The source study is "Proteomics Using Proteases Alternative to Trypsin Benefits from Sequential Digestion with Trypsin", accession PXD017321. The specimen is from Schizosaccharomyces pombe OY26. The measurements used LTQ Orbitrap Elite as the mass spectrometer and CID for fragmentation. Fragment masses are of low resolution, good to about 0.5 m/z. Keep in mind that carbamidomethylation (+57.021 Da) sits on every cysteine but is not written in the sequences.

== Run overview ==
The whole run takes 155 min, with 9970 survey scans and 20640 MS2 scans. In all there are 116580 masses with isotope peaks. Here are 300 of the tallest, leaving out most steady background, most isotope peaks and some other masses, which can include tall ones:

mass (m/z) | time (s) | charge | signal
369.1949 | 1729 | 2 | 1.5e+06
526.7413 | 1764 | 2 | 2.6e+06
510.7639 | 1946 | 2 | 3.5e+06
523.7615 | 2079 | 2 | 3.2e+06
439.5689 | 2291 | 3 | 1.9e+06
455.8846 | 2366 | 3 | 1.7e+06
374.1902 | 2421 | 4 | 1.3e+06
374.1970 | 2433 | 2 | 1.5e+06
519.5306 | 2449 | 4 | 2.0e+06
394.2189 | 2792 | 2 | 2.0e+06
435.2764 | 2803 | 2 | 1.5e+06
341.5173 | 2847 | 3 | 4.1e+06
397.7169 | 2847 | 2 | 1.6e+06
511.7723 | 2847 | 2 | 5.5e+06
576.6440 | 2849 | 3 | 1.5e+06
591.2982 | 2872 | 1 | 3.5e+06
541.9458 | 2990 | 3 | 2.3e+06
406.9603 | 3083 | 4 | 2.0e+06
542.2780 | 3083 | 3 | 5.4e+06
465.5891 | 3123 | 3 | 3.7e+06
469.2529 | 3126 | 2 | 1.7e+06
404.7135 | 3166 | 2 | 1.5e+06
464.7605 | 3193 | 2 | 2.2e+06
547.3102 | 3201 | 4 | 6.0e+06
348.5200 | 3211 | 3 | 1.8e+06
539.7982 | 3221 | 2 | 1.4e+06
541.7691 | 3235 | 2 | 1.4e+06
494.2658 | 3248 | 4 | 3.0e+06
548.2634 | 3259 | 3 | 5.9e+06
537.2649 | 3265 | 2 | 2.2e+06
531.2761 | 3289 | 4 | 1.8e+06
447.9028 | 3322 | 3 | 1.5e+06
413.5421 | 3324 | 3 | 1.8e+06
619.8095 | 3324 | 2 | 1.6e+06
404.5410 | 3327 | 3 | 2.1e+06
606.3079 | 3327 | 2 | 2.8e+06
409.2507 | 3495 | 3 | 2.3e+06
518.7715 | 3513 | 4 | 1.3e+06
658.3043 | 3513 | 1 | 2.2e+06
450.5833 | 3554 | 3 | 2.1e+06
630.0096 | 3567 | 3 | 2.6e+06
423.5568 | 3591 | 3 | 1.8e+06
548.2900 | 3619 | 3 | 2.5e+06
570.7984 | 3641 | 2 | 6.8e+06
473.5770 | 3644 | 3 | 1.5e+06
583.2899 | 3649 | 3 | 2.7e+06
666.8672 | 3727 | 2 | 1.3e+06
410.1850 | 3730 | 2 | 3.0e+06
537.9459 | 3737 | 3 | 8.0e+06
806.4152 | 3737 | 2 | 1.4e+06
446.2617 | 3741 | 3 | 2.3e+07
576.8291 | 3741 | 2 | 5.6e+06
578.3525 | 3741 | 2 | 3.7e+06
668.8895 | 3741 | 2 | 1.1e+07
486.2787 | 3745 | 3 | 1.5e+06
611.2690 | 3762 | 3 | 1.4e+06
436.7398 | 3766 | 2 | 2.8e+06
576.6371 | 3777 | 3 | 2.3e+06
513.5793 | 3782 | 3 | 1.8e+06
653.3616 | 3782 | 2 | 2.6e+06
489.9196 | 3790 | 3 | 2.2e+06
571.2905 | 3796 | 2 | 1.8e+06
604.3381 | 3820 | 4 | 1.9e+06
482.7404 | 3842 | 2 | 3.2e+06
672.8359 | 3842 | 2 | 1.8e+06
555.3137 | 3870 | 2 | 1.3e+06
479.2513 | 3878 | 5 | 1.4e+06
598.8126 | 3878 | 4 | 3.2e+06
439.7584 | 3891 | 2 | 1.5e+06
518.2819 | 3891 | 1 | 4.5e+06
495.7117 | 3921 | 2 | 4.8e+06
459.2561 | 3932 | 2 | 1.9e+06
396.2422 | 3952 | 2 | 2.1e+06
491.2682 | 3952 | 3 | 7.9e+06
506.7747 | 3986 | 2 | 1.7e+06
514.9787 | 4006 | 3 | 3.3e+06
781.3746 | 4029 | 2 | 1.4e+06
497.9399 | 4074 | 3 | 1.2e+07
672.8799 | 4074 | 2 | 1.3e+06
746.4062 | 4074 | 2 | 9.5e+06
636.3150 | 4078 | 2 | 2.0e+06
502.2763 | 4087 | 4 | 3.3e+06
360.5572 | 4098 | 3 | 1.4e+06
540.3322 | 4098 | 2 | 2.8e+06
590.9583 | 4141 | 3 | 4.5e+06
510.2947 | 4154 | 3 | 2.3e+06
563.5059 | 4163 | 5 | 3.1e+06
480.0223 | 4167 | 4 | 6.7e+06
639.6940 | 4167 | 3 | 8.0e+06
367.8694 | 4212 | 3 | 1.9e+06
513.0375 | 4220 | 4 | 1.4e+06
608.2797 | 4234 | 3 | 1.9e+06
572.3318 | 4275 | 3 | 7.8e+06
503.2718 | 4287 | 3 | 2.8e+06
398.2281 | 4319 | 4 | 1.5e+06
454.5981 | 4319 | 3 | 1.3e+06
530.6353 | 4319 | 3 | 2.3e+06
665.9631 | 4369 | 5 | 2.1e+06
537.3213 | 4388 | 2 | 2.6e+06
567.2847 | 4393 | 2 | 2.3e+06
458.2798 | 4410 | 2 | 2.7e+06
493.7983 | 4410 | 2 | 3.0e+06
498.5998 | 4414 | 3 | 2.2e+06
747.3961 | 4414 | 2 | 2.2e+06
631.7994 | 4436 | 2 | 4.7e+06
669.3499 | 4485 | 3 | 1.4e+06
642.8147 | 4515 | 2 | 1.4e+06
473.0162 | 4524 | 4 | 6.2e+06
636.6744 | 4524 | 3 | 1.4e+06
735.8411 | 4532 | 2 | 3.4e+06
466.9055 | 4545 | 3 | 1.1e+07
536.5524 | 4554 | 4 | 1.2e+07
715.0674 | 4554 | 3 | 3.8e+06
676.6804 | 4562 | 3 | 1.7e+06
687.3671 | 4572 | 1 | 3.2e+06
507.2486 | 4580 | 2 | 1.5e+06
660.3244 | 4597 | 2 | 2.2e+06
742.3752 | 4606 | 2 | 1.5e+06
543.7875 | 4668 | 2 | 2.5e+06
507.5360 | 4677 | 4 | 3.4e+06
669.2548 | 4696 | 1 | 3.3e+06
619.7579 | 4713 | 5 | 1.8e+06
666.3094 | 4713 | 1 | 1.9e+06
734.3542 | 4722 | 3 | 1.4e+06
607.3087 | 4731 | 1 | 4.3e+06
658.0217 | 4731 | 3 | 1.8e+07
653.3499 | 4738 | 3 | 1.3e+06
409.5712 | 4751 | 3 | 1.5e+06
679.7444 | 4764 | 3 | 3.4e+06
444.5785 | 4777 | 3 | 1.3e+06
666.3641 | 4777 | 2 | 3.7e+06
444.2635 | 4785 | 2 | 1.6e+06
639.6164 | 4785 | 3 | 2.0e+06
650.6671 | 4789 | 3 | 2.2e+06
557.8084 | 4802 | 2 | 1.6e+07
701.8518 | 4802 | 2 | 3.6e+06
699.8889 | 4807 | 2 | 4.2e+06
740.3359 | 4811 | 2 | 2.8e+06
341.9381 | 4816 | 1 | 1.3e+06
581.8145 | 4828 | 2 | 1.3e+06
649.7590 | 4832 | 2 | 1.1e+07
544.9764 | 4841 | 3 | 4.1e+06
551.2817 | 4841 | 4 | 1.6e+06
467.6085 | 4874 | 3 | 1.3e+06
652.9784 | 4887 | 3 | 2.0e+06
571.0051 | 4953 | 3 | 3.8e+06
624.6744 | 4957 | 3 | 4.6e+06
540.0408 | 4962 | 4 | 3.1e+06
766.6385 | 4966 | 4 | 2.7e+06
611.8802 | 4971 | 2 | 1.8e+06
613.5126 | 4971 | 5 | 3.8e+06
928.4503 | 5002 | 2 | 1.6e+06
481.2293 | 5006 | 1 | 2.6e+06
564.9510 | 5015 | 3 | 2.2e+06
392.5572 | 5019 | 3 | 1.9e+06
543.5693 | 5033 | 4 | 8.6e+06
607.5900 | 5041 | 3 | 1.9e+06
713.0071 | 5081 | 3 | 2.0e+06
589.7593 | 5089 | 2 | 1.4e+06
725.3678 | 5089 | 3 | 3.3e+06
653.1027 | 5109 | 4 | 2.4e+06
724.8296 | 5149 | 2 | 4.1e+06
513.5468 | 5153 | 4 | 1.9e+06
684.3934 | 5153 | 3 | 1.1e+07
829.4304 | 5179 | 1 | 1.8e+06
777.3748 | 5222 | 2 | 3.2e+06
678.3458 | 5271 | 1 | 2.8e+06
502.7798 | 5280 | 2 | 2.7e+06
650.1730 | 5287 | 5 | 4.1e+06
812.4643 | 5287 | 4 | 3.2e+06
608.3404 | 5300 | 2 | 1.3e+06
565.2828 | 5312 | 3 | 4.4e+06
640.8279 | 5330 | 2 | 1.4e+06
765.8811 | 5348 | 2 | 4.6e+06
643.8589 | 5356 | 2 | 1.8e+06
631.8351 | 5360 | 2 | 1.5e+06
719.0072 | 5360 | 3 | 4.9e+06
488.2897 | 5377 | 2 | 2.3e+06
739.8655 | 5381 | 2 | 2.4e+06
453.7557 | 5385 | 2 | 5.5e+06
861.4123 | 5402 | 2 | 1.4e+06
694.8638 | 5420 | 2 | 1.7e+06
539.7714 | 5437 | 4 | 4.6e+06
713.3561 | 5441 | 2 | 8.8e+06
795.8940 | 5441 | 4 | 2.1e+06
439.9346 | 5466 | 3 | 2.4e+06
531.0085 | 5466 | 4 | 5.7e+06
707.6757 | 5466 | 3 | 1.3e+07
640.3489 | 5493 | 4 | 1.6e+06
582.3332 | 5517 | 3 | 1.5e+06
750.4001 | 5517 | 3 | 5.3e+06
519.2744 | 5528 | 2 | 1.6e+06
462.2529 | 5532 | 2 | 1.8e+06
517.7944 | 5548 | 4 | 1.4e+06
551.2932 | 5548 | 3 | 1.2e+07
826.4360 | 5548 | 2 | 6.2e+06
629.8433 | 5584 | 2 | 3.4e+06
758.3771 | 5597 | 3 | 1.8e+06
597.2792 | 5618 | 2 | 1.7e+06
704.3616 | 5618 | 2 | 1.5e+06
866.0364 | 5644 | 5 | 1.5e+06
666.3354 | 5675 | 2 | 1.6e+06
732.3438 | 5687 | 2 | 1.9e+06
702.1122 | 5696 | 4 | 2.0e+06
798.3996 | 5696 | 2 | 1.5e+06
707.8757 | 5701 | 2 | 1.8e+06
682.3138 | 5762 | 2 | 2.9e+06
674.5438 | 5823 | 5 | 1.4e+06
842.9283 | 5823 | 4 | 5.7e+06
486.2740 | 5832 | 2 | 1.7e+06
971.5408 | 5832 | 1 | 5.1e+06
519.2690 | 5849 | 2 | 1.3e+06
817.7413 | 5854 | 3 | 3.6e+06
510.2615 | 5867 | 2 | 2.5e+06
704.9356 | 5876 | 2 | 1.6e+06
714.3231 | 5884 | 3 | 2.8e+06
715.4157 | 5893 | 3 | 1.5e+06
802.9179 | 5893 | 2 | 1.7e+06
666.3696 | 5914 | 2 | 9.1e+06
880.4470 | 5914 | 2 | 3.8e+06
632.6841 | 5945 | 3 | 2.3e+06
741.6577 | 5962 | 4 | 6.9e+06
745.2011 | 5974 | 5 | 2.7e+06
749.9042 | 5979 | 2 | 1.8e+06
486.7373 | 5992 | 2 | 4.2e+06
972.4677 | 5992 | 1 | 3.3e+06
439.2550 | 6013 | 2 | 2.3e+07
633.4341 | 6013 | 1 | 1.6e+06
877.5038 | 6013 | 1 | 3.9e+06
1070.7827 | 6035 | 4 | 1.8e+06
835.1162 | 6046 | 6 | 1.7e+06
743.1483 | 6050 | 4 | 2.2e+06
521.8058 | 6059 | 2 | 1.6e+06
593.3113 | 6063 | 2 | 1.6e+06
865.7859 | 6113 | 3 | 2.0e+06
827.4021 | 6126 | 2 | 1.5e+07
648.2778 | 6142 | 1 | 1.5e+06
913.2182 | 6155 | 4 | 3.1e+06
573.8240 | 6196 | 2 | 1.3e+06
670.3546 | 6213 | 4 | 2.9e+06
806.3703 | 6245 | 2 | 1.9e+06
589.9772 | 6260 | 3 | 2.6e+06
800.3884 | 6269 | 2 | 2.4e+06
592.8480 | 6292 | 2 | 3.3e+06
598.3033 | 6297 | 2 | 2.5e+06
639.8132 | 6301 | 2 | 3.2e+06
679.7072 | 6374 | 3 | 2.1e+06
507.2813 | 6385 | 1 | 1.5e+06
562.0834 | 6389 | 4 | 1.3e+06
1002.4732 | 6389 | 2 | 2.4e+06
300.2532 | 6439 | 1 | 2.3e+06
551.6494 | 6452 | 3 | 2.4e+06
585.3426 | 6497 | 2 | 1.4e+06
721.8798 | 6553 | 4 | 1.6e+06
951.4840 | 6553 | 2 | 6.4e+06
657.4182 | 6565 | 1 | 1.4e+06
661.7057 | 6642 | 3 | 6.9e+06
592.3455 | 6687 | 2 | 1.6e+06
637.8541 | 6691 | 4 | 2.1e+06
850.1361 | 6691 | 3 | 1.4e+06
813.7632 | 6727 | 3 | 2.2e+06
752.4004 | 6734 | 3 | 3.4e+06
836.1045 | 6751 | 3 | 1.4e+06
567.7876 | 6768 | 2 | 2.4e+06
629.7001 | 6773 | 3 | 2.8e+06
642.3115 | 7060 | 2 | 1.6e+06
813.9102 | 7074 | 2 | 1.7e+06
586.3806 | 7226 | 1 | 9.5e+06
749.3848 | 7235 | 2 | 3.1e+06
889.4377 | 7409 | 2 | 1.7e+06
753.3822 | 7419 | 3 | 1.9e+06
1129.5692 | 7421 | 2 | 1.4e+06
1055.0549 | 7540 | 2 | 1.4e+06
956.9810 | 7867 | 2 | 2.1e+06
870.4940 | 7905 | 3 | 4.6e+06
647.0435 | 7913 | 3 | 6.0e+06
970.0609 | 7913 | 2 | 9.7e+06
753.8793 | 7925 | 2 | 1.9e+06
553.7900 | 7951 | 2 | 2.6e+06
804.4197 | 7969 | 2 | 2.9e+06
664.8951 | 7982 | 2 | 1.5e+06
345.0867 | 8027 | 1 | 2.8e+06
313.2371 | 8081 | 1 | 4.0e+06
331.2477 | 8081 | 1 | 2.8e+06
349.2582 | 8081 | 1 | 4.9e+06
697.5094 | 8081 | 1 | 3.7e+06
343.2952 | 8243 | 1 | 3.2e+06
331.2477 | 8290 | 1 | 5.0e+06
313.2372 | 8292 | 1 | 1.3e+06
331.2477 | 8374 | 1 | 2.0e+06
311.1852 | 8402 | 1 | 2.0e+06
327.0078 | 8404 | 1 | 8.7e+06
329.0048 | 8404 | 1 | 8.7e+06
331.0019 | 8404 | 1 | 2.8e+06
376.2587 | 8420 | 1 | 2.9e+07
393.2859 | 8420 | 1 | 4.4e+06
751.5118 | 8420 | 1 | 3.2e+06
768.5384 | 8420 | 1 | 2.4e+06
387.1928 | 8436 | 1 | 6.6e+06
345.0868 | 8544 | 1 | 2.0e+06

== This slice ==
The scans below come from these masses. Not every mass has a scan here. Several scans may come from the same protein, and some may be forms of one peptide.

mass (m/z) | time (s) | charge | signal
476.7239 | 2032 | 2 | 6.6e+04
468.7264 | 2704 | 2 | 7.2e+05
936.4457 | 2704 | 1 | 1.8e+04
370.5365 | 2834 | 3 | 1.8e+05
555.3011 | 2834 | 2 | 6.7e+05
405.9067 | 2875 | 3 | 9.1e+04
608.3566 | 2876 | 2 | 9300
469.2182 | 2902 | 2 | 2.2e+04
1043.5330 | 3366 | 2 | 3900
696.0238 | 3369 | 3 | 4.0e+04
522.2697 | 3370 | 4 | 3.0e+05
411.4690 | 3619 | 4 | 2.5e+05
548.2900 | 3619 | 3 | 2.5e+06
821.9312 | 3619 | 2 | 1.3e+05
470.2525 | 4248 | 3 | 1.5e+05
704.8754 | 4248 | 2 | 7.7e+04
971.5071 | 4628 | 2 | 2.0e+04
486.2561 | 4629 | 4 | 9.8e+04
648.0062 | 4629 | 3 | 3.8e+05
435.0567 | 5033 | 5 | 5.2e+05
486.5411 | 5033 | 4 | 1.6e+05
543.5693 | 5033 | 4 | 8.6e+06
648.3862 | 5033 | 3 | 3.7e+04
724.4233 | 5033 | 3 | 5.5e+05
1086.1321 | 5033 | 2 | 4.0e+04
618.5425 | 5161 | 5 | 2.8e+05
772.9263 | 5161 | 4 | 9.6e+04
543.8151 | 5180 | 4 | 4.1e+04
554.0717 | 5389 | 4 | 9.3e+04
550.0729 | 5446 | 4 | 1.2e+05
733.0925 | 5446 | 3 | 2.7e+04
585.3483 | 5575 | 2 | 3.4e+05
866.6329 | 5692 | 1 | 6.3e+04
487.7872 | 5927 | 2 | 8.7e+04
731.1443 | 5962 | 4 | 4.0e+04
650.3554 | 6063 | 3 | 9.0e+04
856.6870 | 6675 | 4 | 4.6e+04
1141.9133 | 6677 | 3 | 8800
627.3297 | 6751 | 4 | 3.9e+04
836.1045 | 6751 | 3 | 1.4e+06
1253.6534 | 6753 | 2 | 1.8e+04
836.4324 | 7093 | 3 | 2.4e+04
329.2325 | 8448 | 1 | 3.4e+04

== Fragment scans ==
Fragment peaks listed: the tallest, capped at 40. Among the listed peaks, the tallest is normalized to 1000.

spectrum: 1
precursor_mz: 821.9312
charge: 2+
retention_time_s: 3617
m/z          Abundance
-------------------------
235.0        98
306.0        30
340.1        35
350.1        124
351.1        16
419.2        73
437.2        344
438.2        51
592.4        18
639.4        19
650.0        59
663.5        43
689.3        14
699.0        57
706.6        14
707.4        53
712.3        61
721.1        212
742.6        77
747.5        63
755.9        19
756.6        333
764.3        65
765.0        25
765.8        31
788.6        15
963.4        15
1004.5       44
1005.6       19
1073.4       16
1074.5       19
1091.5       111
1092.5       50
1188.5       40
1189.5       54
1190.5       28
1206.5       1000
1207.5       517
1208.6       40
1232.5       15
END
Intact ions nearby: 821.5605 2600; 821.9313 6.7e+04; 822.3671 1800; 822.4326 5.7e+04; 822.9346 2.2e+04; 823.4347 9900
Fragment ions:
437.2  y4
764.3  y13^2
1004.5  b8
1091.5  b9 +S
1206.5  b10 +D
721.1  b12^2 +PH
756.6  b13^2 +A
419.2  y4-H2O
1074.5  b9-NH3
1188.5  b10-H2O
1189.5  b10-NH3
438.2  y4 iso1
1005.6  b8 iso1
1092.5  b9 iso1
1190.5  b10-NH3 iso1
1207.5  b10 iso1
Shortlist:
1) DKIRYQSLSDPHAL | secure
Protein: Heat shock protein 90 homolog (swo1, P41887)

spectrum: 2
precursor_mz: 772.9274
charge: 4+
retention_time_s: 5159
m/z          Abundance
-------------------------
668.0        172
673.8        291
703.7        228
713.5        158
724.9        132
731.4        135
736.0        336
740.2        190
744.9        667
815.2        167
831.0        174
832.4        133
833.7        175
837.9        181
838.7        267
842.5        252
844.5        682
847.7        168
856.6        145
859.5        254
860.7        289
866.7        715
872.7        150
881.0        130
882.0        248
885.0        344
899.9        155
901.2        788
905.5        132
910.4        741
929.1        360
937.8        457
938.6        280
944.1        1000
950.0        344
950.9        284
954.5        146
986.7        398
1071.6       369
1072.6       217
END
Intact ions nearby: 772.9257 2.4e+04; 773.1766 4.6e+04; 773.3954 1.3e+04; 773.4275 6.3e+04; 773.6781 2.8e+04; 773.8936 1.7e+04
Fragment ions:
703.7  y13^2
881.0  y16^2 +NKI
859.5  b7
1071.6  b9 +PD
842.5  b14^2 or b7-NH3
1072.6  b9 iso1
Shortlist:
1) DLFIRITPDKENKILSIRDTGIGMTKN | probable
Protein: Heat shock protein 90 homolog (swo1, P41887)

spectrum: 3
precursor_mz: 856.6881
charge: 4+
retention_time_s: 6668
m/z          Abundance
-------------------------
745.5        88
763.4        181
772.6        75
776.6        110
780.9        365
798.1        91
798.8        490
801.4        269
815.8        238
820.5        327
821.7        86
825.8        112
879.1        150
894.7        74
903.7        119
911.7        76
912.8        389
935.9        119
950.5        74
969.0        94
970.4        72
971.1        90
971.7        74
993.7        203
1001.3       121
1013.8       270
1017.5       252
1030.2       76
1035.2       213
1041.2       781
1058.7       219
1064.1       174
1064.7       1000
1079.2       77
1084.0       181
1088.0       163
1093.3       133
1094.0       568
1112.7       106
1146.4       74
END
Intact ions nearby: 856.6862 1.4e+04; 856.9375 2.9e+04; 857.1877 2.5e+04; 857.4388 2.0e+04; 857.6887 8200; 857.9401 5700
Fragment ions:
912.8  y19^2
969.0  y20^2 +L
1146.4  b11
879.1  b17^2
971.1  b19^2 +IA
1035.2  b20^2 +K
Shortlist:
1) DTGIGMTKNDLINNLGVIAKSGTKQFMEAAASGA | probable
Protein: Heat shock protein 90 homolog (swo1, P41887)

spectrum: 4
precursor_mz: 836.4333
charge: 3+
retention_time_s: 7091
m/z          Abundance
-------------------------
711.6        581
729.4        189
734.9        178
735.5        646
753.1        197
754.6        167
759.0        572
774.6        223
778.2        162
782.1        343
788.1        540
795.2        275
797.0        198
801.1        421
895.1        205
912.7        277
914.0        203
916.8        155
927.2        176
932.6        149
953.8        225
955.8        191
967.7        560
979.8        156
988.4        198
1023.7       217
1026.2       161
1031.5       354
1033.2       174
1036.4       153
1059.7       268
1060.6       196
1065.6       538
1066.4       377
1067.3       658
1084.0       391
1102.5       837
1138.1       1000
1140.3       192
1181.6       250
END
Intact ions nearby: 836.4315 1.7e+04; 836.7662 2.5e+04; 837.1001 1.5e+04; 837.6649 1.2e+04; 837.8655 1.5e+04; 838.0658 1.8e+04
Fragment ions:
1084.0  y22^2
1140.3  y23^2 +I
1023.7  b10
1031.5  b19^2
1066.4  b20^2 +A
711.6  b20^3
1102.5  b21^2 +A
1138.1  b22^2 +A
759.0  b22^3
1181.6  b23^2 +S
788.1  b23^3
Shortlist:
1) DLINNLGVIAKSGTKQ[+0.9840]FMEAAASGA | outside chance
2) DLIN[+0.9840]NLGVIAKSGTKQFMEAAASGA | outside chance
3) DLINN[+0.9840]LGVIAKSGTKQFMEAAASGA | outside chance
The site of the modification is ambiguous.
Protein: Heat shock protein 90 homolog (swo1, P41887), if the peptide is right

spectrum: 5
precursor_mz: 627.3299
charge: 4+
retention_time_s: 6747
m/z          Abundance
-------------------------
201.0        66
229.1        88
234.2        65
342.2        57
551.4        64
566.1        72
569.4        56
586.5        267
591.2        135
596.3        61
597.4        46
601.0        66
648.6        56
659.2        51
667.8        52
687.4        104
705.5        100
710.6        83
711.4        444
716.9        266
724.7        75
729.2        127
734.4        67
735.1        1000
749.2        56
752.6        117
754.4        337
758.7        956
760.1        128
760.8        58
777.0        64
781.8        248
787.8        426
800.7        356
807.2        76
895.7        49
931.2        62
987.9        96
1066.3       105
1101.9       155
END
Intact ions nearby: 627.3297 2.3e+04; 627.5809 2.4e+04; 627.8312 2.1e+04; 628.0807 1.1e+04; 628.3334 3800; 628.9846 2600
Fragment ions:
234.2  y3 +SGA
760.1  y23^3
229.1  b2 +DL
342.2  b3 +I
648.6  b13^2
687.4  b19^3
1066.3  b20^2 +A
711.4  b20^3
1101.9  b21^2 +A
735.1  b21^3
758.7  b22^3 +A
787.8  b23^3 +S
752.6  b22-H2O^3
201.0  a2
781.8  b23-H2O^3 or b23-NH3^3
Shortlist:
1) DLINNLGVIAKSGTKQFMEAAASGA | probable
Protein: Heat shock protein 90 homolog (swo1, P41887)

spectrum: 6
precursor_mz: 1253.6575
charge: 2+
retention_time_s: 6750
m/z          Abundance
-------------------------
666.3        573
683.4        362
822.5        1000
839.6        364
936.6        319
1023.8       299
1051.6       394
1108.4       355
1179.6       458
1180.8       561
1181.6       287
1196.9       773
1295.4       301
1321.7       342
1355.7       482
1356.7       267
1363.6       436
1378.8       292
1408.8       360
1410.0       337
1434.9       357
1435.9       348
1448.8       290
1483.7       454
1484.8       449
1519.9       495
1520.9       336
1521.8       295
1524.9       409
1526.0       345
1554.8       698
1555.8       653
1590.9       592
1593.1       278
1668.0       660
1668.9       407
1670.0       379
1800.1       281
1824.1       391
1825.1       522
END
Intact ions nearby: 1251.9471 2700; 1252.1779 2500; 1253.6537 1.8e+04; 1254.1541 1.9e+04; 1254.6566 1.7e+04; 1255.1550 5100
Fragment ions:
1355.7  y14
1483.7  y15 +K
1554.8  y16 +A
1668.0  y17 +I
1824.1  y19 +GV
683.4  b6
839.6  b8 +GV
1023.8  b10 +IA
1524.9  b15
1800.1  b17 +QF
1180.8  b23^2
822.5  b8-NH3
1378.8  b14-H2O
1356.7  y14 iso1
1484.8  y15 iso1
1526.0  b15 iso1
1555.8  y16 iso1
1668.9  y17 iso1
1825.1  y19 iso1
Shortlist:
1) DLINNLGVIAKSGTKQFMEAAASGA | probable
Protein: Heat shock protein 90 homolog (swo1, P41887)

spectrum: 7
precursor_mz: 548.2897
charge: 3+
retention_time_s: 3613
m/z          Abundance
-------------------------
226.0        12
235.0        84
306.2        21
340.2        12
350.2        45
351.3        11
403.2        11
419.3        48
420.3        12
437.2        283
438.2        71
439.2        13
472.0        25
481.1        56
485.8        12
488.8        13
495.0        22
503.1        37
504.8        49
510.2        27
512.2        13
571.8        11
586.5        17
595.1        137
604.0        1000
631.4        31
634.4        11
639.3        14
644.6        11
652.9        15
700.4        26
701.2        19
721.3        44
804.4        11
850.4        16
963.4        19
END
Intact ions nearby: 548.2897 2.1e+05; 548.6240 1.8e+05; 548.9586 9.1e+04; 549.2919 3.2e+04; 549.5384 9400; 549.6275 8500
Fragment ions:
437.2  y4
700.4  y12^2
510.2  y13^3 +K
503.1  b8^2
604.0  b10^2 +SD
721.3  b12^2 +PH
481.1  b12^3
419.3  y4-H2O
595.1  b10-H2O^2
420.3  y4-H2O iso1
438.2  y4 iso1
Shortlist:
1) DKIRYQSLSDPHAL | probable
Protein: Heat shock protein 90 homolog (swo1, P41887)

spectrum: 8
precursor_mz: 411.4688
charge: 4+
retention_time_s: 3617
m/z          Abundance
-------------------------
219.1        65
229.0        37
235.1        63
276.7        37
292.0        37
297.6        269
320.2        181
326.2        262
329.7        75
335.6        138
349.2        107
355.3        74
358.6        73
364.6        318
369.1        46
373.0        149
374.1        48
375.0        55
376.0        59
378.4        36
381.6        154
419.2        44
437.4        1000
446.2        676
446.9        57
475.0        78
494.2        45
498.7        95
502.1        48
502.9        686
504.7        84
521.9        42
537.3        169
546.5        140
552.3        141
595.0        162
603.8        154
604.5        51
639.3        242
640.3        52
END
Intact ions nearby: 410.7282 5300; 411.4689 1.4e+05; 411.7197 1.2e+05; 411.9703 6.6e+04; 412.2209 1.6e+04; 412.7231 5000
The same neutral mass as scan 7, at another charge and at about the same time. The peaks in common include scan 7's b8^2, b10^2 and y4.
Fragment ions:
437.4  y4
552.3  y5 +D
639.3  y6 +S
320.2  y6^2
446.2  b7^2
502.9  b8^2 +L
546.5  b9^2 +S
364.6  b9^3
603.8  b10^2 +D
537.3  b9-H2O^2
595.0  b10-H2O^2
640.3  y6 iso1
Shortlist:
1) DKIRYQSLSDPHAL | probable
Protein: Heat shock protein 90 homolog (swo1, P41887)

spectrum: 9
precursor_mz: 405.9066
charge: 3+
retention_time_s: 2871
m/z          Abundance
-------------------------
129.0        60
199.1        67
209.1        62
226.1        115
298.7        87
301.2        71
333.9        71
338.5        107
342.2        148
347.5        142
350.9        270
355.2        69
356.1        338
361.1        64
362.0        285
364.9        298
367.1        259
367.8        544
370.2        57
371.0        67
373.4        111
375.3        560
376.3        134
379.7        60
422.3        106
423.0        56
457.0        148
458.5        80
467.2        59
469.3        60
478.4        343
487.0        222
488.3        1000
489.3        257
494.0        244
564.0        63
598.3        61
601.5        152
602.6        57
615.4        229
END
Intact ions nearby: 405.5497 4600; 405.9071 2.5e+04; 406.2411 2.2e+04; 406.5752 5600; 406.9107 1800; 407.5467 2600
Fragment ions:
375.3  y3 +SIR
488.3  y4 +L
601.5  y5 +I
301.2  y5^2
422.3  y7^2 +NK
487.0  y8^2 +E
367.8  y9^3 +K
615.4  b5
364.9  b6^2 +I
226.1  b2-H2O
355.2  b3-H2O
469.3  b4-H2O
598.3  b5-NH3
376.3  y3 iso1
489.3  y4 iso1
602.6  y5 iso1
Shortlist:
1) DKENKILSIR | secure
Protein: Heat shock protein 90 homolog (swo1, P41887)

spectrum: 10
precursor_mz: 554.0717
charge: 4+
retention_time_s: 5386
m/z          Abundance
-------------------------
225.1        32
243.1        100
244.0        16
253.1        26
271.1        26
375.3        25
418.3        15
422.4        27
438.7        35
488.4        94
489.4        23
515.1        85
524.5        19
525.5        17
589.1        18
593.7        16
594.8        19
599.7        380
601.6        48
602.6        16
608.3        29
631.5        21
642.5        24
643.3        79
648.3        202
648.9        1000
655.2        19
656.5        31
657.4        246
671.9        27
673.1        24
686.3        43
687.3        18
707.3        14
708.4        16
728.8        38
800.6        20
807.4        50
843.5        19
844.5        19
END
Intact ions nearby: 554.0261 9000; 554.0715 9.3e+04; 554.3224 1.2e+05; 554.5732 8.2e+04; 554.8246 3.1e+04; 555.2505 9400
Relative to scan 9, the neutral mass is about 997.56 Da heavier. Recurring here: that scan's y3, y4, y5 and y7^2.
Fragment ions:
375.3  y3 +SIR
488.4  y4 +L
601.6  y5 +I
422.4  y7^2 +NK
599.7  y15^3
648.9  y16^3 +F
271.1  b2 +[+42.0106]-DL
800.6  b6
253.1  b2-H2O
243.1  a2
648.3  y11-H2O^2 or y11-NH3^2
489.4  y4 iso1
602.6  y5 iso1
Shortlist:
1) [+42.0106]-DLFIRITPDKENKILSIR | probable
Protein: Heat shock protein 90 homolog (swo1, P41887)

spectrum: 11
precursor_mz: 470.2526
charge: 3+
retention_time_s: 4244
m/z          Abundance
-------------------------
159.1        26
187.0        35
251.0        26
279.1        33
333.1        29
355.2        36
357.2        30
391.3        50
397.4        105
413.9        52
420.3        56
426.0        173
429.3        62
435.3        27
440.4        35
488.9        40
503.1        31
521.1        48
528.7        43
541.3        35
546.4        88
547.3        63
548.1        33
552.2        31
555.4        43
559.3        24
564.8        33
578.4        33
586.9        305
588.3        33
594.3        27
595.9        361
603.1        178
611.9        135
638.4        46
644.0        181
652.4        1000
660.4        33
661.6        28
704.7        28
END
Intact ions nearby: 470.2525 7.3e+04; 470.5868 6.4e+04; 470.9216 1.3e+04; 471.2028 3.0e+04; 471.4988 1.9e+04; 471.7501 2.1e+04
Fragment ions:
555.4  y9^2
611.9  y10^2 +L
187.0  b2 +DA
595.9  b10^2
652.4  b11^2 +L
546.4  y9-H2O^2
586.9  b10-H2O^2
159.1  a2
603.1  y10-H2O^2 or y10-NH3^2
Shortlist:
1) DALDKIRYQSLS | probable
Protein: Heat shock protein 90 homolog (swo1, P41887)

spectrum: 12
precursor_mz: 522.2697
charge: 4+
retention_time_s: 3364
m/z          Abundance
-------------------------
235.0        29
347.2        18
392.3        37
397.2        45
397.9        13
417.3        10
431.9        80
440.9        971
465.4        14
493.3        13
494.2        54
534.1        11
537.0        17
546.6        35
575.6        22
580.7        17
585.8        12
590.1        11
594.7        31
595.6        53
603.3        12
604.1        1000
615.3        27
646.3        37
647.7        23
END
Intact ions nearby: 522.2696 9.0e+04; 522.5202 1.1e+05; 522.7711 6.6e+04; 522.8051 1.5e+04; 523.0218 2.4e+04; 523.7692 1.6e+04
Fragment ions:
646.3  y6
392.3  y7^2 +H
440.9  y8^2 +P
546.6  b9^2
604.1  b10^2 +D
431.9  y8-H2O^2
594.7  b10-H2O^2
Shortlist:
1) DKIRYQSLSDPHALDAEK | probable
Protein: Heat shock protein 90 homolog (swo1, P41887)

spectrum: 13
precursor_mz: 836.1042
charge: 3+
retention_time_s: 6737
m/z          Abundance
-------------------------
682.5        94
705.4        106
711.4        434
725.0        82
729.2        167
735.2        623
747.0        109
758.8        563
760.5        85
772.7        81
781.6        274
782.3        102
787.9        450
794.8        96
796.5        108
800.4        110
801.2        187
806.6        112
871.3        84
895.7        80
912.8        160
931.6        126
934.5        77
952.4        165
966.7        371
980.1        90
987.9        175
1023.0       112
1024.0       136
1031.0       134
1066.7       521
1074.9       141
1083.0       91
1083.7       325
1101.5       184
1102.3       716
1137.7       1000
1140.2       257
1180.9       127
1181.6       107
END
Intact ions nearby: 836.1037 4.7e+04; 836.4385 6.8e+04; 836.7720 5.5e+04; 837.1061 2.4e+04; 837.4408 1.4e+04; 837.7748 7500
Same neutral mass as scan 5, at another charge and at about the same time. Recurring here: scan 5's b20^3, b21^2, b22^3 and b23^3.
Fragment ions:
912.8  y19^2
1083.0  y22^2 +NNL
952.4  b9
711.4  b20^3
1101.5  b21^2 +A
758.8  b22^3 +A
1180.9  b23^2 +S
787.9  b23^3
934.5  b9-H2O
Shortlist:
1) DLINNLGVIAKSGTKQFMEAAASGA | probable
Protein: Heat shock protein 90 homolog (swo1, P41887)

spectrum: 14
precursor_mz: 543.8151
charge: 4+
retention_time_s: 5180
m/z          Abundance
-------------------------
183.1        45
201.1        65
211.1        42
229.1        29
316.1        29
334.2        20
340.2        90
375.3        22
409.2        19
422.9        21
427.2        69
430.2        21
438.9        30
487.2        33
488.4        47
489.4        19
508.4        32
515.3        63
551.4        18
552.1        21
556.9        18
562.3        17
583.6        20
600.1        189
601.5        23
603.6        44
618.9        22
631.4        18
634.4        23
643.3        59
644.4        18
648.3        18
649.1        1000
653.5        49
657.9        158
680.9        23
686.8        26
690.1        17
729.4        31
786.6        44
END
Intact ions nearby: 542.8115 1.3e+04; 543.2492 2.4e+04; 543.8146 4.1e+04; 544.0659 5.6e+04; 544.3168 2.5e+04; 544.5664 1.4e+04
Compared with scan 10, the neutral mass is about 41.03 Da lighter. Shared peaks include that scan's y3, y4, y5 and y16^3.
Fragment ions:
375.3  y3 +SIR
488.4  y4 +L
601.5  y5 +I
729.4  y6 +K
422.9  y7^2 +N[+0.9840]
649.1  y16^3
229.1  b2 +DL
786.6  b13^2
211.1  b2-H2O
201.1  a2
Shortlist:
1) DLFIRITPDKEN[+0.9840]KILSIR | secure
Protein: Heat shock protein 90 homolog (swo1, P41887)

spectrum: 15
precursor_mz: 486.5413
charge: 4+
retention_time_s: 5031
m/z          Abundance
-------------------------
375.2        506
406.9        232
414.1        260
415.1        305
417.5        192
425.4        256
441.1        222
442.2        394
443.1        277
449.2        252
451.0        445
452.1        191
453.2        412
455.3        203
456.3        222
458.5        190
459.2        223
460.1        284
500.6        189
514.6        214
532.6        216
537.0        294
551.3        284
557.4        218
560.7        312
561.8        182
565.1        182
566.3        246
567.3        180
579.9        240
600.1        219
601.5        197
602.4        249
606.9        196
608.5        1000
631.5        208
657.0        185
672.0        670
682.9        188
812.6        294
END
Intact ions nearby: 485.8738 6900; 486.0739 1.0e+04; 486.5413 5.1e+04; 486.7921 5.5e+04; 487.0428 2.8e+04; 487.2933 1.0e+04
Compared with scan 14, this peptide measures about 229.10 Da lighter. Recurring here: that scan's y3 and y5. Moved by the same mass, divided by the ion's charge: that scan's b13^2 to 672.0 (b11^2 here).
Fragment ions:
375.2  y3 +SIR
601.5  y5 +IL
608.5  y10^2
657.0  y11^2 +P
631.5  b5
672.0  b11^2
551.3  b9^2 or y9^2
Shortlist:
1) FIRITPDKENKILSIR | probable
Protein: Heat shock protein 90 homolog (swo1, P41887)

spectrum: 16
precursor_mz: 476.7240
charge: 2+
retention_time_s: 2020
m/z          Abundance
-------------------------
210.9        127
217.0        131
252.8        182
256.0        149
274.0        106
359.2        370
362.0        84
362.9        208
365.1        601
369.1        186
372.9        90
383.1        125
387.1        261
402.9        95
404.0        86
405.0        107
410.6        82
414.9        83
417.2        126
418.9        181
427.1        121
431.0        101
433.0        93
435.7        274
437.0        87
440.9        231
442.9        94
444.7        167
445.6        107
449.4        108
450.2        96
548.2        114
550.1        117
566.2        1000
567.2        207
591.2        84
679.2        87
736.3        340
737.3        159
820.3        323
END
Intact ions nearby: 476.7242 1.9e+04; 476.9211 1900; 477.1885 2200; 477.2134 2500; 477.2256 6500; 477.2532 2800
Fragment ions:
362.0  y3 +TKN
566.2  y5 +GM[+15.9949]
679.2  y6 +I
736.3  y7 +G
217.0  b2 +DT
274.0  b3 +G
387.1  b4 +I
591.2  b6 +GM[+15.9949]
820.3  b8 +TK
256.0  b3-H2O
369.1  b4-H2O
567.2  y5 iso1
737.3  y7 iso1
Shortlist:
1) DTGIGM[+15.9949]TKN | secure
Protein: Heat shock protein 90 homolog (swo1, P41887)

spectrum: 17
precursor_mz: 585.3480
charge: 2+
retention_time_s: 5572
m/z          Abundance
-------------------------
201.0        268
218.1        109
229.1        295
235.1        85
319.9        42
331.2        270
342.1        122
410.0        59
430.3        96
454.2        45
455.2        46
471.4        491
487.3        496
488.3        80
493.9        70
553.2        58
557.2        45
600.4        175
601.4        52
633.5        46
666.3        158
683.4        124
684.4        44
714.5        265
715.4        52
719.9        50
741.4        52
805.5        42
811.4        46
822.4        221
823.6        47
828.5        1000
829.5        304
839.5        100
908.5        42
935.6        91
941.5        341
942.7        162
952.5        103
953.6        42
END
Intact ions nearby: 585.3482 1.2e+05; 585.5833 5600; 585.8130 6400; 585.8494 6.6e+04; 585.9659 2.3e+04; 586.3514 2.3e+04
Against scan 6, the neutral mass is about 1336.62 Da lighter. Recurring here: scan 6's b6 and b8. Moved by the same mass: that scan's y16 to 218.1 (y2 here), y17 to 331.2 (y3 here), y19 to 487.3 (y5 here).
Fragment ions:
218.1  y2 +AK
331.2  y3 +I
430.3  y4 +V
487.3  y5 +G
600.4  y6 +L
714.5  y7 +N
828.5  y8 +N
941.5  y9 +I
471.4  y9^2
229.1  b2 +DL
342.1  b3 +I
683.4  b6 +NNL
839.5  b8 +GV
952.5  b9 +I
553.2  b5-NH3
666.3  b6-NH3
822.4  b8-NH3
935.6  b9-NH3
201.0  a2 or y2-NH3
488.3  y5 iso1
601.4  y6 iso1
684.4  b6 iso1
715.4  y7 iso1
823.6  b8-NH3 iso1
829.5  y8 iso1
942.7  y9 iso1
953.6  b9 iso1
Shortlist:
1) DLINNLGVIAK | secure
Protein: Heat shock protein 90 homolog (swo1, P41887)

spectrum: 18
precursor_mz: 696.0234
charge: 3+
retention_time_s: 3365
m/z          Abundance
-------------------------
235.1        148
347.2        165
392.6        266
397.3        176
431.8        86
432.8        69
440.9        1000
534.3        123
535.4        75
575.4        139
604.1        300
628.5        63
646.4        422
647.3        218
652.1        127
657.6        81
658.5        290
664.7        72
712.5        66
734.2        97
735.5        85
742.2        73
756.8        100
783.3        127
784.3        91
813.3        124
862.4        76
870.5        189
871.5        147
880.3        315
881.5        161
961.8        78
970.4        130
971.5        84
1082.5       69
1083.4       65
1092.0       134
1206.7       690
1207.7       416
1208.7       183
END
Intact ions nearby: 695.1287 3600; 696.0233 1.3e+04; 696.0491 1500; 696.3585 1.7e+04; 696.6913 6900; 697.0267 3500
Same neutral mass as scan 12, in a different charge state and at about the same time. The peaks in common include that scan's b10^2, y6, y7^2 and y8^2.
Fragment ions:
347.2  y3 +AEK
575.4  y5 +LD
646.4  y6 +A
783.3  y7 +H
392.6  y7^2
880.3  y8 +P
440.9  y8^2
1082.5  y10 +SD
1206.7  b10
604.1  b10^2
756.8  b13^2 +PHA
813.3  b14^2 +L
870.5  b15^2 +D
970.4  b17^2 +AE
628.5  y6-H2O
862.4  y8-H2O
658.5  b5-H2O
961.8  b17-H2O^2
647.3  y6 iso1
881.5  y8 iso1
1207.7  b10 iso1
Shortlist:
1) DKIRYQSLSDPHALDAEK | secure
Protein: Heat shock protein 90 homolog (swo1, P41887)

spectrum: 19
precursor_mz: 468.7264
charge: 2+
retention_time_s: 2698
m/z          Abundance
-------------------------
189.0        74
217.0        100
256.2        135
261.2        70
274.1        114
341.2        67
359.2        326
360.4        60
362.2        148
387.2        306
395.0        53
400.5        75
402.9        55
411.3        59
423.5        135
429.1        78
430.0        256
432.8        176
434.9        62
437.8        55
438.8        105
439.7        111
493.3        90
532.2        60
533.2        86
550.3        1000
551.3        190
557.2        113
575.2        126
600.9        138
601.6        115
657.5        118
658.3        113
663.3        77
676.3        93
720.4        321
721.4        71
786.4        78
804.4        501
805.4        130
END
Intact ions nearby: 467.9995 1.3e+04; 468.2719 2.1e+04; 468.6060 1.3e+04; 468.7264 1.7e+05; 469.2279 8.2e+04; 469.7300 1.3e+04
Against scan 16, this peptide measures about 16.00 Da lighter. Shared peaks include that scan's b2, b3, b4 and y3. Shifted by that mass: scan 16's b6 to 575.2, b8 to 804.4, y5 to 550.3, y6 to 663.3, y7 to 720.4.
Fragment ions:
261.2  y2 +KN
362.2  y3 +T
493.3  y4 +M
550.3  y5 +G
663.3  y6 +I
720.4  y7 +G
411.3  y8^2 +T
217.0  b2 +DT
274.1  b3 +G
387.2  b4 +I
575.2  b6 +GM
676.3  b7 +T
804.4  b8 +K
532.2  y5-H2O
533.2  y5-NH3
256.2  b3-H2O
557.2  b6-H2O
786.4  b8-H2O
189.0  a2
359.2  a4
551.3  y5 iso1
721.4  y7 iso1
805.4  b8 iso1
Shortlist:
1) DTGIGMTKN | secure
Protein: Heat shock protein 90 homolog (swo1, P41887)

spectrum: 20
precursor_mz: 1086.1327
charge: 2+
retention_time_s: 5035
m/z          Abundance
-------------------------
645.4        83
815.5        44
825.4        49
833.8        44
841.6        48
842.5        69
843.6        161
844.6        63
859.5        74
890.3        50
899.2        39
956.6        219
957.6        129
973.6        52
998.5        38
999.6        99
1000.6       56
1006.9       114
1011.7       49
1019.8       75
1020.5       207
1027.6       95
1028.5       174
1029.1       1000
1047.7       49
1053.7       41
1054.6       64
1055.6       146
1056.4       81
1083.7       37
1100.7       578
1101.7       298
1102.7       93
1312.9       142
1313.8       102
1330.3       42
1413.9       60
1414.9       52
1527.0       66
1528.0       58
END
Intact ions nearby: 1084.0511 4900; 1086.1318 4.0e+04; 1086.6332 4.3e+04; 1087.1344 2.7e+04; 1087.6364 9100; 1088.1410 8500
Fragment ions:
843.6  y7
1100.7  y9 +KE
1312.9  y11 +PD
1413.9  y12 +T
1527.0  y13 +I
645.4  b5
859.5  b7 +IT
956.6  b8 +P
1083.7  y9-NH3
841.6  b7-H2O
842.5  b7-NH3
1053.7  b9-H2O
1054.6  b9-NH3
844.6  y7 iso1
957.6  b8 iso1
1101.7  y9 iso1
1313.8  y11 iso1
1528.0  y13 iso1
Shortlist:
1) DLFIRITPDKENKILSIR | secure
Protein: Heat shock protein 90 homolog (swo1, P41887)

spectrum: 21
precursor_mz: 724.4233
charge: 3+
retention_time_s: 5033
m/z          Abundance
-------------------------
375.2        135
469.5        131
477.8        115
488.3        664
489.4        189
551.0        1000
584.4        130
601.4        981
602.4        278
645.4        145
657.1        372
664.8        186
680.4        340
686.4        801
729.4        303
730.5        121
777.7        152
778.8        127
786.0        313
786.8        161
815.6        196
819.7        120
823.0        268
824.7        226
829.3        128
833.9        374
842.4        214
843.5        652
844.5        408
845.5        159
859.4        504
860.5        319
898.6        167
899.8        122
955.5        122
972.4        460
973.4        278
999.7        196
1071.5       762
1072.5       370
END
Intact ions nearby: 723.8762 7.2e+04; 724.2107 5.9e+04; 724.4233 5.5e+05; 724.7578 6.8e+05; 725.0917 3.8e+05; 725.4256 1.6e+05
The same neutral mass as scan 20, in a different charge state and at about the same time. Shared peaks include scan 20's b5, b7 and y7.
Fragment ions:
375.2  y3 +SIR
488.3  y4 +L
601.4  y5 +I
729.4  y6 +K
843.5  y7 +N
551.0  y9^2 +KE
657.1  y11^2 +PD
898.6  y15^2
686.4  y17^3 +LF
645.4  b5
859.4  b7 +IT
1071.5  b9 +PD
664.8  b11^2 +KE
786.0  b13^2 +NK
584.4  y5-NH3
955.5  y8-NH3
842.4  b14^2 or b7-NH3
972.4  y8 or y16^2
489.4  y4 iso1
602.4  y5 iso1
730.5  y6 iso1
844.5  y7 iso1
860.5  b7 iso1
1072.5  b9 iso1
Shortlist:
1) DLFIRITPDKENKILSIR | secure
Protein: Heat shock protein 90 homolog (swo1, P41887)

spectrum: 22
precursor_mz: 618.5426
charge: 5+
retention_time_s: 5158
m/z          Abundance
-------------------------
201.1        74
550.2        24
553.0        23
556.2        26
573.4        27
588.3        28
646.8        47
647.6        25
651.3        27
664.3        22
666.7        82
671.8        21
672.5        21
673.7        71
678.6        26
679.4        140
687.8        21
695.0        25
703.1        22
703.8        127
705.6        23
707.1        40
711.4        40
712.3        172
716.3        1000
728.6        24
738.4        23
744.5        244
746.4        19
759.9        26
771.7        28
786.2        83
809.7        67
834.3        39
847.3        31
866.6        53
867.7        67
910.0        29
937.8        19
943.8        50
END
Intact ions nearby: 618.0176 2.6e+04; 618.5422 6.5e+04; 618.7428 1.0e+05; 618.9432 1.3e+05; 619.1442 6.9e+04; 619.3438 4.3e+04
Fragment ions:
550.2  y5
703.8  y13^2
759.9  y14^2 +I
744.5  y20^3
786.2  b13^2
666.7  b17^3
201.1  a2
Shortlist:
1) DLFIRITPDKENKILSIRDTGIGMTKN | secure
Protein: Heat shock protein 90 homolog (swo1, P41887)

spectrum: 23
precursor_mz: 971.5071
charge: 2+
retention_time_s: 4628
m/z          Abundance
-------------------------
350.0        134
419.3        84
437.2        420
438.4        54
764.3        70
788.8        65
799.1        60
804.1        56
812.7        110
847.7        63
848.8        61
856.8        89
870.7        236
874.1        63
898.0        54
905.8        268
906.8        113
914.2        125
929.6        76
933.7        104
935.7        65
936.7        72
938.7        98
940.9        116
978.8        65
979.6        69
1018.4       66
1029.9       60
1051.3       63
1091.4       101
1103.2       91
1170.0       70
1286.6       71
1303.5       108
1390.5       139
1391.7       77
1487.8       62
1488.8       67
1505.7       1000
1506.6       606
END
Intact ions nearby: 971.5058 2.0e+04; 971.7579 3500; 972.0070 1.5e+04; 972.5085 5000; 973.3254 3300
Against scan 1, this peptide measures about 299.15 Da heavier. Recurring here: that scan's y4 and y13^2. Shifted by that mass, divided by the ion's charge: scan 1's b8 to 1303.5 (b11 here), b9 to 1390.5 (b12 here), b10 to 1505.7 (b13 here), b12^2 to 870.7 (b15^2 here), b13^2 to 905.8 (b16^2 here).
Fragment ions:
437.2  y4
764.3  y13^2
914.2  y16^2 +ALD
1303.5  b11
1390.5  b12 +S
1505.7  b13 +D
870.7  b15^2 +PH
905.8  b16^2 +A
419.3  y4-H2O
1487.8  b13-H2O
1488.8  b13-NH3
1391.7  b12 iso1
1506.6  b13 iso1
Shortlist:
1) DALDKIRYQSLSDPHAL | secure
Protein: Heat shock protein 90 homolog (swo1, P41887)

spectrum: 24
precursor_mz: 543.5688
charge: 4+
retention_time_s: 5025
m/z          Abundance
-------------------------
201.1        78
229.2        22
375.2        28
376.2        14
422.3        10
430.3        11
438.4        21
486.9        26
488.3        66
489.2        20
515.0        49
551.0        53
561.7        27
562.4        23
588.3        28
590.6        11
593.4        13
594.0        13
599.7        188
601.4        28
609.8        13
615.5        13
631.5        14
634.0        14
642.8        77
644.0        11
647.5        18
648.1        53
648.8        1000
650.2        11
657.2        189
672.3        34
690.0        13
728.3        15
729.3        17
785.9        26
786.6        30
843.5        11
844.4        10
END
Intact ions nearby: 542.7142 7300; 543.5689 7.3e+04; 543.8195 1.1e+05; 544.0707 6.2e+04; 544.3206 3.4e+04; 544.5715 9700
Same neutral mass as scan 21, in a different charge state and at about the same time. The peaks in common include that scan's b13^2, y3, y4, y5, y9^2 and y11^2.
Fragment ions:
375.2  y3 +SIR
488.3  y4 +L
601.4  y5 +I
486.9  y8^2 +ENK
551.0  y9^2 +K
657.2  y11^2 +PD
648.8  y16^3
229.2  b2 +DL
785.9  b13^2
201.1  a2
Shortlist:
1) DLFIRITPDKENKILSIR | secure
Protein: Heat shock protein 90 homolog (swo1, P41887)

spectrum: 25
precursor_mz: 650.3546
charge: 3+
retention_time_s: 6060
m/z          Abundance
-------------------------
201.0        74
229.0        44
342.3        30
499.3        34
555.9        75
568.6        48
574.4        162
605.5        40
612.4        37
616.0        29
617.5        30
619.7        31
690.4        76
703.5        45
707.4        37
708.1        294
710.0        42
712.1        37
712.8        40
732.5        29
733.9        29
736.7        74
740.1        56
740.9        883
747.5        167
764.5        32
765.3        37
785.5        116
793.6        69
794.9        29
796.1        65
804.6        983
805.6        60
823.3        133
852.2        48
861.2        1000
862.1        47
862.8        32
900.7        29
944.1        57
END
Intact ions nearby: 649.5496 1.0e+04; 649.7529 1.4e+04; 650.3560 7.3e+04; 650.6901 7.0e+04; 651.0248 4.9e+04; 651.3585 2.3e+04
Fragment ions:
499.3  y9^2
555.9  y10^2 +I
747.5  y14^2
804.6  y15^2 +N
861.2  y16^2 +I
574.4  y16^3
229.0  b2 +DL
619.7  b12^2
900.7  b17^2
201.0  a2
Shortlist:
1) DLINNLGVIAKSGTKQFM | secure
Protein: Heat shock protein 90 homolog (swo1, P41887)

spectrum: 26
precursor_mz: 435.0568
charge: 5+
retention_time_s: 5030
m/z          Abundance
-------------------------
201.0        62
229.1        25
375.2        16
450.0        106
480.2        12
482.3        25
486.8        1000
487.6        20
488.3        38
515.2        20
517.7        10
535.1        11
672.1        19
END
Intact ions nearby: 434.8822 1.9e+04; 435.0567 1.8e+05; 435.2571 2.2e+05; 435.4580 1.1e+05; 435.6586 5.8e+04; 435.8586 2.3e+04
Same neutral mass as scan 24, at another charge and at about the same time. Shared peaks include scan 24's b2, y3, y4 and y8^2.
Fragment ions:
375.2  y3 +SIR
488.3  y4 +L
486.8  y8^2
229.1  b2 +DL
201.0  a2
Shortlist:
1) DLFIRITPDKENKILSIR | uncertain
Protein: Heat shock protein 90 homolog (swo1, P41887), if the peptide is right

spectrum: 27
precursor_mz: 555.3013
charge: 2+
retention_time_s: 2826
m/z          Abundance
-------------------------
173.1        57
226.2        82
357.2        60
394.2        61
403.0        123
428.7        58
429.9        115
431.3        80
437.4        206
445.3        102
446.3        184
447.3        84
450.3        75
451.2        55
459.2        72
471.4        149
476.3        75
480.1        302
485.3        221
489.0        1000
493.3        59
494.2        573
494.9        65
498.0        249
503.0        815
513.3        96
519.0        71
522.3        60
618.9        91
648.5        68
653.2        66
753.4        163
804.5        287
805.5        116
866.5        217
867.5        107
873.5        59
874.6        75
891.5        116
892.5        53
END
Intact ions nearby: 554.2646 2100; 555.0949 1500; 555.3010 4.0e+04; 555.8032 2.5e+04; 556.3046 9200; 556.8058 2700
Fragment ions:
753.4  y6
866.5  y7 +I
498.0  y8^2 +K
357.2  b3 +DKI
513.3  b4 +R
804.5  b6 +YQ
403.0  b6^2
891.5  b7 +S
446.3  b7^2
503.0  b8^2 +L
489.0  y8-H2O^2
226.2  b2-H2O
873.5  b7-H2O
648.5  a5
805.5  b6 iso1
867.5  y7 iso1
892.5  b7 iso1
Shortlist:
1) DKIRYQSLS | secure
Protein: Heat shock protein 90 homolog (swo1, P41887)

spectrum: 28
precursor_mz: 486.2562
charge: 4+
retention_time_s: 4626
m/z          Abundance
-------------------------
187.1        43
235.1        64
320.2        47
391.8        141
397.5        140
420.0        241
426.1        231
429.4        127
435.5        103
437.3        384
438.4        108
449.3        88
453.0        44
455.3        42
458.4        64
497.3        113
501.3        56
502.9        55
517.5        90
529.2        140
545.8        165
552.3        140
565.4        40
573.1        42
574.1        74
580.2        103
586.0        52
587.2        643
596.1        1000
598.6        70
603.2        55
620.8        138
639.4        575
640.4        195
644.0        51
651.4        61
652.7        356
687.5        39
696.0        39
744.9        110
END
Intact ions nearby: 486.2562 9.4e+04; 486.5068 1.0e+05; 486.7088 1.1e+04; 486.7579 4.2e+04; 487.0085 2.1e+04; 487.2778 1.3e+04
Relative to scan 8, the neutral mass is about 299.15 Da heavier. The peaks in common include that scan's y4, y5 and y6. Moved by the same mass, divided by the ion's charge: that scan's b7^2 to 596.1 (b10^2 here), b8^2 to 652.7 (b11^2 here), b9^2 to 696.0 (b12^2 here).
Fragment ions:
437.3  y4
552.3  y5 +D
639.4  y6 +S
187.1  b2 +DA
596.1  b10^2
652.7  b11^2 +L
435.5  b11^3
696.0  b12^2 +S
438.4  y4 iso1
640.4  y6 iso1
Shortlist:
1) DALDKIRYQSLSDPHAL | secure
Protein: Heat shock protein 90 homolog (swo1, P41887)

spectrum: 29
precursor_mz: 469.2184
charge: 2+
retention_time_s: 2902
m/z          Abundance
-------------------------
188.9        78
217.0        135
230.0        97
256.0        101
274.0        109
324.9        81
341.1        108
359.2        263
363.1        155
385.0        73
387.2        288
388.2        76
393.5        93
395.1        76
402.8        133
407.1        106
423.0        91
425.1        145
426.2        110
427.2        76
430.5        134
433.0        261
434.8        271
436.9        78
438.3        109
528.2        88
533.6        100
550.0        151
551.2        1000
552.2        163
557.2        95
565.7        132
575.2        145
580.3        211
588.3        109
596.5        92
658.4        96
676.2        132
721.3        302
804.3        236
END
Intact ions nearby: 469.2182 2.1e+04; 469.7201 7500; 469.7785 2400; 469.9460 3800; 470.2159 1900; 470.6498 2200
Relative to scan 19, this peptide measures about 0.98 Da heavier. The peaks in common include scan 19's b2, b3, b4, b6, b7 and b8.
Fragment ions:
363.1  y3 +TKN[+0.9840]
551.2  y5 +GM
721.3  y7 +GI
217.0  b2 +DT
274.0  b3 +G
387.2  b4 +I
575.2  b6 +GM
676.2  b7 +T
804.3  b8 +K
256.0  b3-H2O
557.2  b6-H2O
188.9  a2
402.8  b8^2 or y8-H2O^2
388.2  b4 iso1
552.2  y5 iso1
Shortlist:
1) DTGIGMTKN[+0.9840] | secure
Protein: Heat shock protein 90 homolog (swo1, P41887)

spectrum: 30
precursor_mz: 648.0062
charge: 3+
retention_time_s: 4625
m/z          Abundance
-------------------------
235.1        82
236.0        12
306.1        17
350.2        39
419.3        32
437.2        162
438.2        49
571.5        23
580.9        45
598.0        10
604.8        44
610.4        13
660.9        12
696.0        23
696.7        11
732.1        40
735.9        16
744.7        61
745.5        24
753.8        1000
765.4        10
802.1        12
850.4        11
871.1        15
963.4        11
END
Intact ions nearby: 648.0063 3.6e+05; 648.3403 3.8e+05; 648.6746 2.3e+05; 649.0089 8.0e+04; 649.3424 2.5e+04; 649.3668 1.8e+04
Relative to scan 7, this peptide measures about 299.15 Da heavier. Recurring here: scan 7's y4. Moved by the same mass, divided by the ion's charge: that scan's b10^2 to 753.8 (b13^2 here), b12^3 to 580.9 (b15^3 here).
Fragment ions:
437.2  y4
696.0  b12^2
753.8  b13^2 +D
580.9  b15^3 +PH
419.3  y4-H2O
438.2  y4 iso1
Shortlist:
1) DALDKIRYQSLSDPHAL | uncertain
Protein: Heat shock protein 90 homolog (swo1, P41887), if the peptide is right

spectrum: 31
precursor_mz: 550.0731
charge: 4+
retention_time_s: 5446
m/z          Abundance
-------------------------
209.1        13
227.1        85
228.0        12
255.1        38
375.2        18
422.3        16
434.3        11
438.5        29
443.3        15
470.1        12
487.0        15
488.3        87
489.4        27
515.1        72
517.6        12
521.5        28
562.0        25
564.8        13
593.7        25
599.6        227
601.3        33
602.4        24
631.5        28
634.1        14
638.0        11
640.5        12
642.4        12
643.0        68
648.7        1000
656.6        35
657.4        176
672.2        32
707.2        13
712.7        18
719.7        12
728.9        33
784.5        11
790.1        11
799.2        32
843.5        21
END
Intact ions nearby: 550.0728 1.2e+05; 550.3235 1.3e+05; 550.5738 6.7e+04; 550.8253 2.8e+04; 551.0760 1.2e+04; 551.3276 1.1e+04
Against scan 21, this peptide measures about 26.02 Da heavier. The peaks in common include that scan's y4, y5 and y7.
Fragment ions:
488.3  y4
601.3  y5 +I
843.5  y7 +NK
648.7  y16^3
255.1  b2 +[+26.0157]-DL
515.1  b4 +FI
227.1  a2
599.6  y15^3 or y10-H2O^2
489.4  y4 iso1
Shortlist:
1) [+26.0157]-DLFIRITPDKENKILSIR | probable
Protein: Heat shock protein 90 homolog (swo1, P41887)

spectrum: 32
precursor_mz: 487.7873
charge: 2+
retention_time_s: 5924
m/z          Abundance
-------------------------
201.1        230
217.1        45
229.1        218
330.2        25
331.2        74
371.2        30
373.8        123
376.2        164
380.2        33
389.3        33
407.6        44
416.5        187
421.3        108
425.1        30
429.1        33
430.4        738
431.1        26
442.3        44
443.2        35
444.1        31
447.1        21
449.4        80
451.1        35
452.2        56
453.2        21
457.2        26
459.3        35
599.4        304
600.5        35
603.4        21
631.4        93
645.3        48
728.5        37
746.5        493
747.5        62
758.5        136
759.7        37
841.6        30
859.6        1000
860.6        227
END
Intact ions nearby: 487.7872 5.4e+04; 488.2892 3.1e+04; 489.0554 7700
Against scan 20, the neutral mass is about 1196.69 Da lighter. The peaks in common include that scan's b5. Moved by the same mass: scan 20's y12 to 217.1 (y2 here), y13 to 330.2 (y3 here).
Fragment ions:
217.1  y2 +TP
330.2  y3 +I
599.4  y5 +IR
746.5  y6 +F
373.8  y6^2
859.6  y7 +L
229.1  b2 +DL
376.2  b3 +F
645.3  b5 +IR
758.5  b6 +I
728.5  y6-H2O
201.1  a2
421.3  y7-H2O^2 or b7-H2O^2
430.4  y7^2 or b7^2
600.5  y5 iso1
747.5  y6 iso1
759.7  b6 iso1
860.6  y7 iso1
Shortlist:
1) DLFIRITP | favoured
2) LDFIRITP | outside chance
The peaks leave doubt about the order of one residue pair.
Protein: Heat shock protein 90 homolog (swo1, P41887), if the peptide is right

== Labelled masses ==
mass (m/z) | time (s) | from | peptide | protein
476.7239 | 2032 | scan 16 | DTGIGM[+15.9949]TKN | swo1
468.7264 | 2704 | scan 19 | DTGIGMTKN | swo1
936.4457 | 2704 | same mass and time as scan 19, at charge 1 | DTGIGMTKN | swo1
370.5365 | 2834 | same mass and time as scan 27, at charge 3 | DKIRYQSLS | swo1
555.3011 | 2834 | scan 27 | DKIRYQSLS | swo1
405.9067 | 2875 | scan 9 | DKENKILSIR | swo1
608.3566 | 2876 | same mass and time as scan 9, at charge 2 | DKENKILSIR | swo1
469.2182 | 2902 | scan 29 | DTGIGMTKN[+0.9840] | swo1
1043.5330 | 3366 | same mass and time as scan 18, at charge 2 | DKIRYQSLSDPHALDAEK | swo1
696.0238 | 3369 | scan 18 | DKIRYQSLSDPHALDAEK | swo1
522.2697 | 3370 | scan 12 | DKIRYQSLSDPHALDAEK | swo1
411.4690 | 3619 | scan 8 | DKIRYQSLSDPHAL | swo1
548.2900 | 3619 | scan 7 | DKIRYQSLSDPHAL | swo1
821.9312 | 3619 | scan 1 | DKIRYQSLSDPHAL | swo1
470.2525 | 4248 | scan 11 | DALDKIRYQSLS | swo1
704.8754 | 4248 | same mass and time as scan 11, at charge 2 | DALDKIRYQSLS | swo1
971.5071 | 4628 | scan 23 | DALDKIRYQSLSDPHAL | swo1
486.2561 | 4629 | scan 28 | DALDKIRYQSLSDPHAL | swo1
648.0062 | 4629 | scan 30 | DALDKIRYQSLSDPHAL (uncertain) | swo1, if the peptide is right
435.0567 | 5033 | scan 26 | DLFIRITPDKENKILSIR (uncertain) | swo1, if the peptide is right
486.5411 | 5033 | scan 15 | FIRITPDKENKILSIR | swo1
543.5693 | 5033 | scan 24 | DLFIRITPDKENKILSIR | swo1
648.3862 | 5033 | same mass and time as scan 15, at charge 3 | FIRITPDKENKILSIR | swo1
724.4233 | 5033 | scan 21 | DLFIRITPDKENKILSIR | swo1
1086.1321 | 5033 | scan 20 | DLFIRITPDKENKILSIR | swo1
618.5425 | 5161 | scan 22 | DLFIRITPDKENKILSIRDTGIGMTKN | swo1
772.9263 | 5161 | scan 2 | DLFIRITPDKENKILSIRDTGIGMTKN | swo1
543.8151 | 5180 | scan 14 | DLFIRITPDKEN[+0.9840]KILSIR | swo1
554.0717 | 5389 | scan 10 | [+42.0106]-DLFIRITPDKENKILSIR | swo1
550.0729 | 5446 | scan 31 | [+26.0157]-DLFIRITPDKENKILSIR | swo1
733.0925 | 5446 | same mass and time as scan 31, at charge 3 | [+26.0157]-DLFIRITPDKENKILSIR | swo1
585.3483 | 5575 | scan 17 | DLINNLGVIAK | swo1
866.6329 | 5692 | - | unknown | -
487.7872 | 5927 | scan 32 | DLFIRITP (uncertain) | swo1, if the peptide is right
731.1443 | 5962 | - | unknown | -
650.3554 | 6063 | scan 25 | DLINNLGVIAKSGTKQFM | swo1
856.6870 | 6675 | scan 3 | DTGIGMTKNDLINNLGVIAKSGTKQFMEAAASGA | swo1
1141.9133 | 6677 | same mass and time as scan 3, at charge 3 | DTGIGMTKNDLINNLGVIAKSGTKQFMEAAASGA | swo1
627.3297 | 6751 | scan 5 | DLINNLGVIAKSGTKQFMEAAASGA | swo1
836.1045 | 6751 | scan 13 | DLINNLGVIAKSGTKQFMEAAASGA | swo1
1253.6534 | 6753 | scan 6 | DLINNLGVIAKSGTKQFMEAAASGA | swo1
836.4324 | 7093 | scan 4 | DLINNLGVIAKSGTKQ[+0.9840]FMEAAASGA (only a guess) | swo1, if the peptide is right
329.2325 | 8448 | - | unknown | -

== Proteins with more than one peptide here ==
- Scans 1, 2, 3, 5, 6, 7, 8, 9, 10, 11, 12, 13, 14, 15, 16, 17, 18, 19, 20, 21, 22, 23, 24, 25, 27, 28, 29 and 31: 14 peptides of Heat shock protein 90 homolog (swo1, P41887). These scans cover residues 41-113 of its 704 residues. Scans 4, 26, 30 and 32 may belong here too.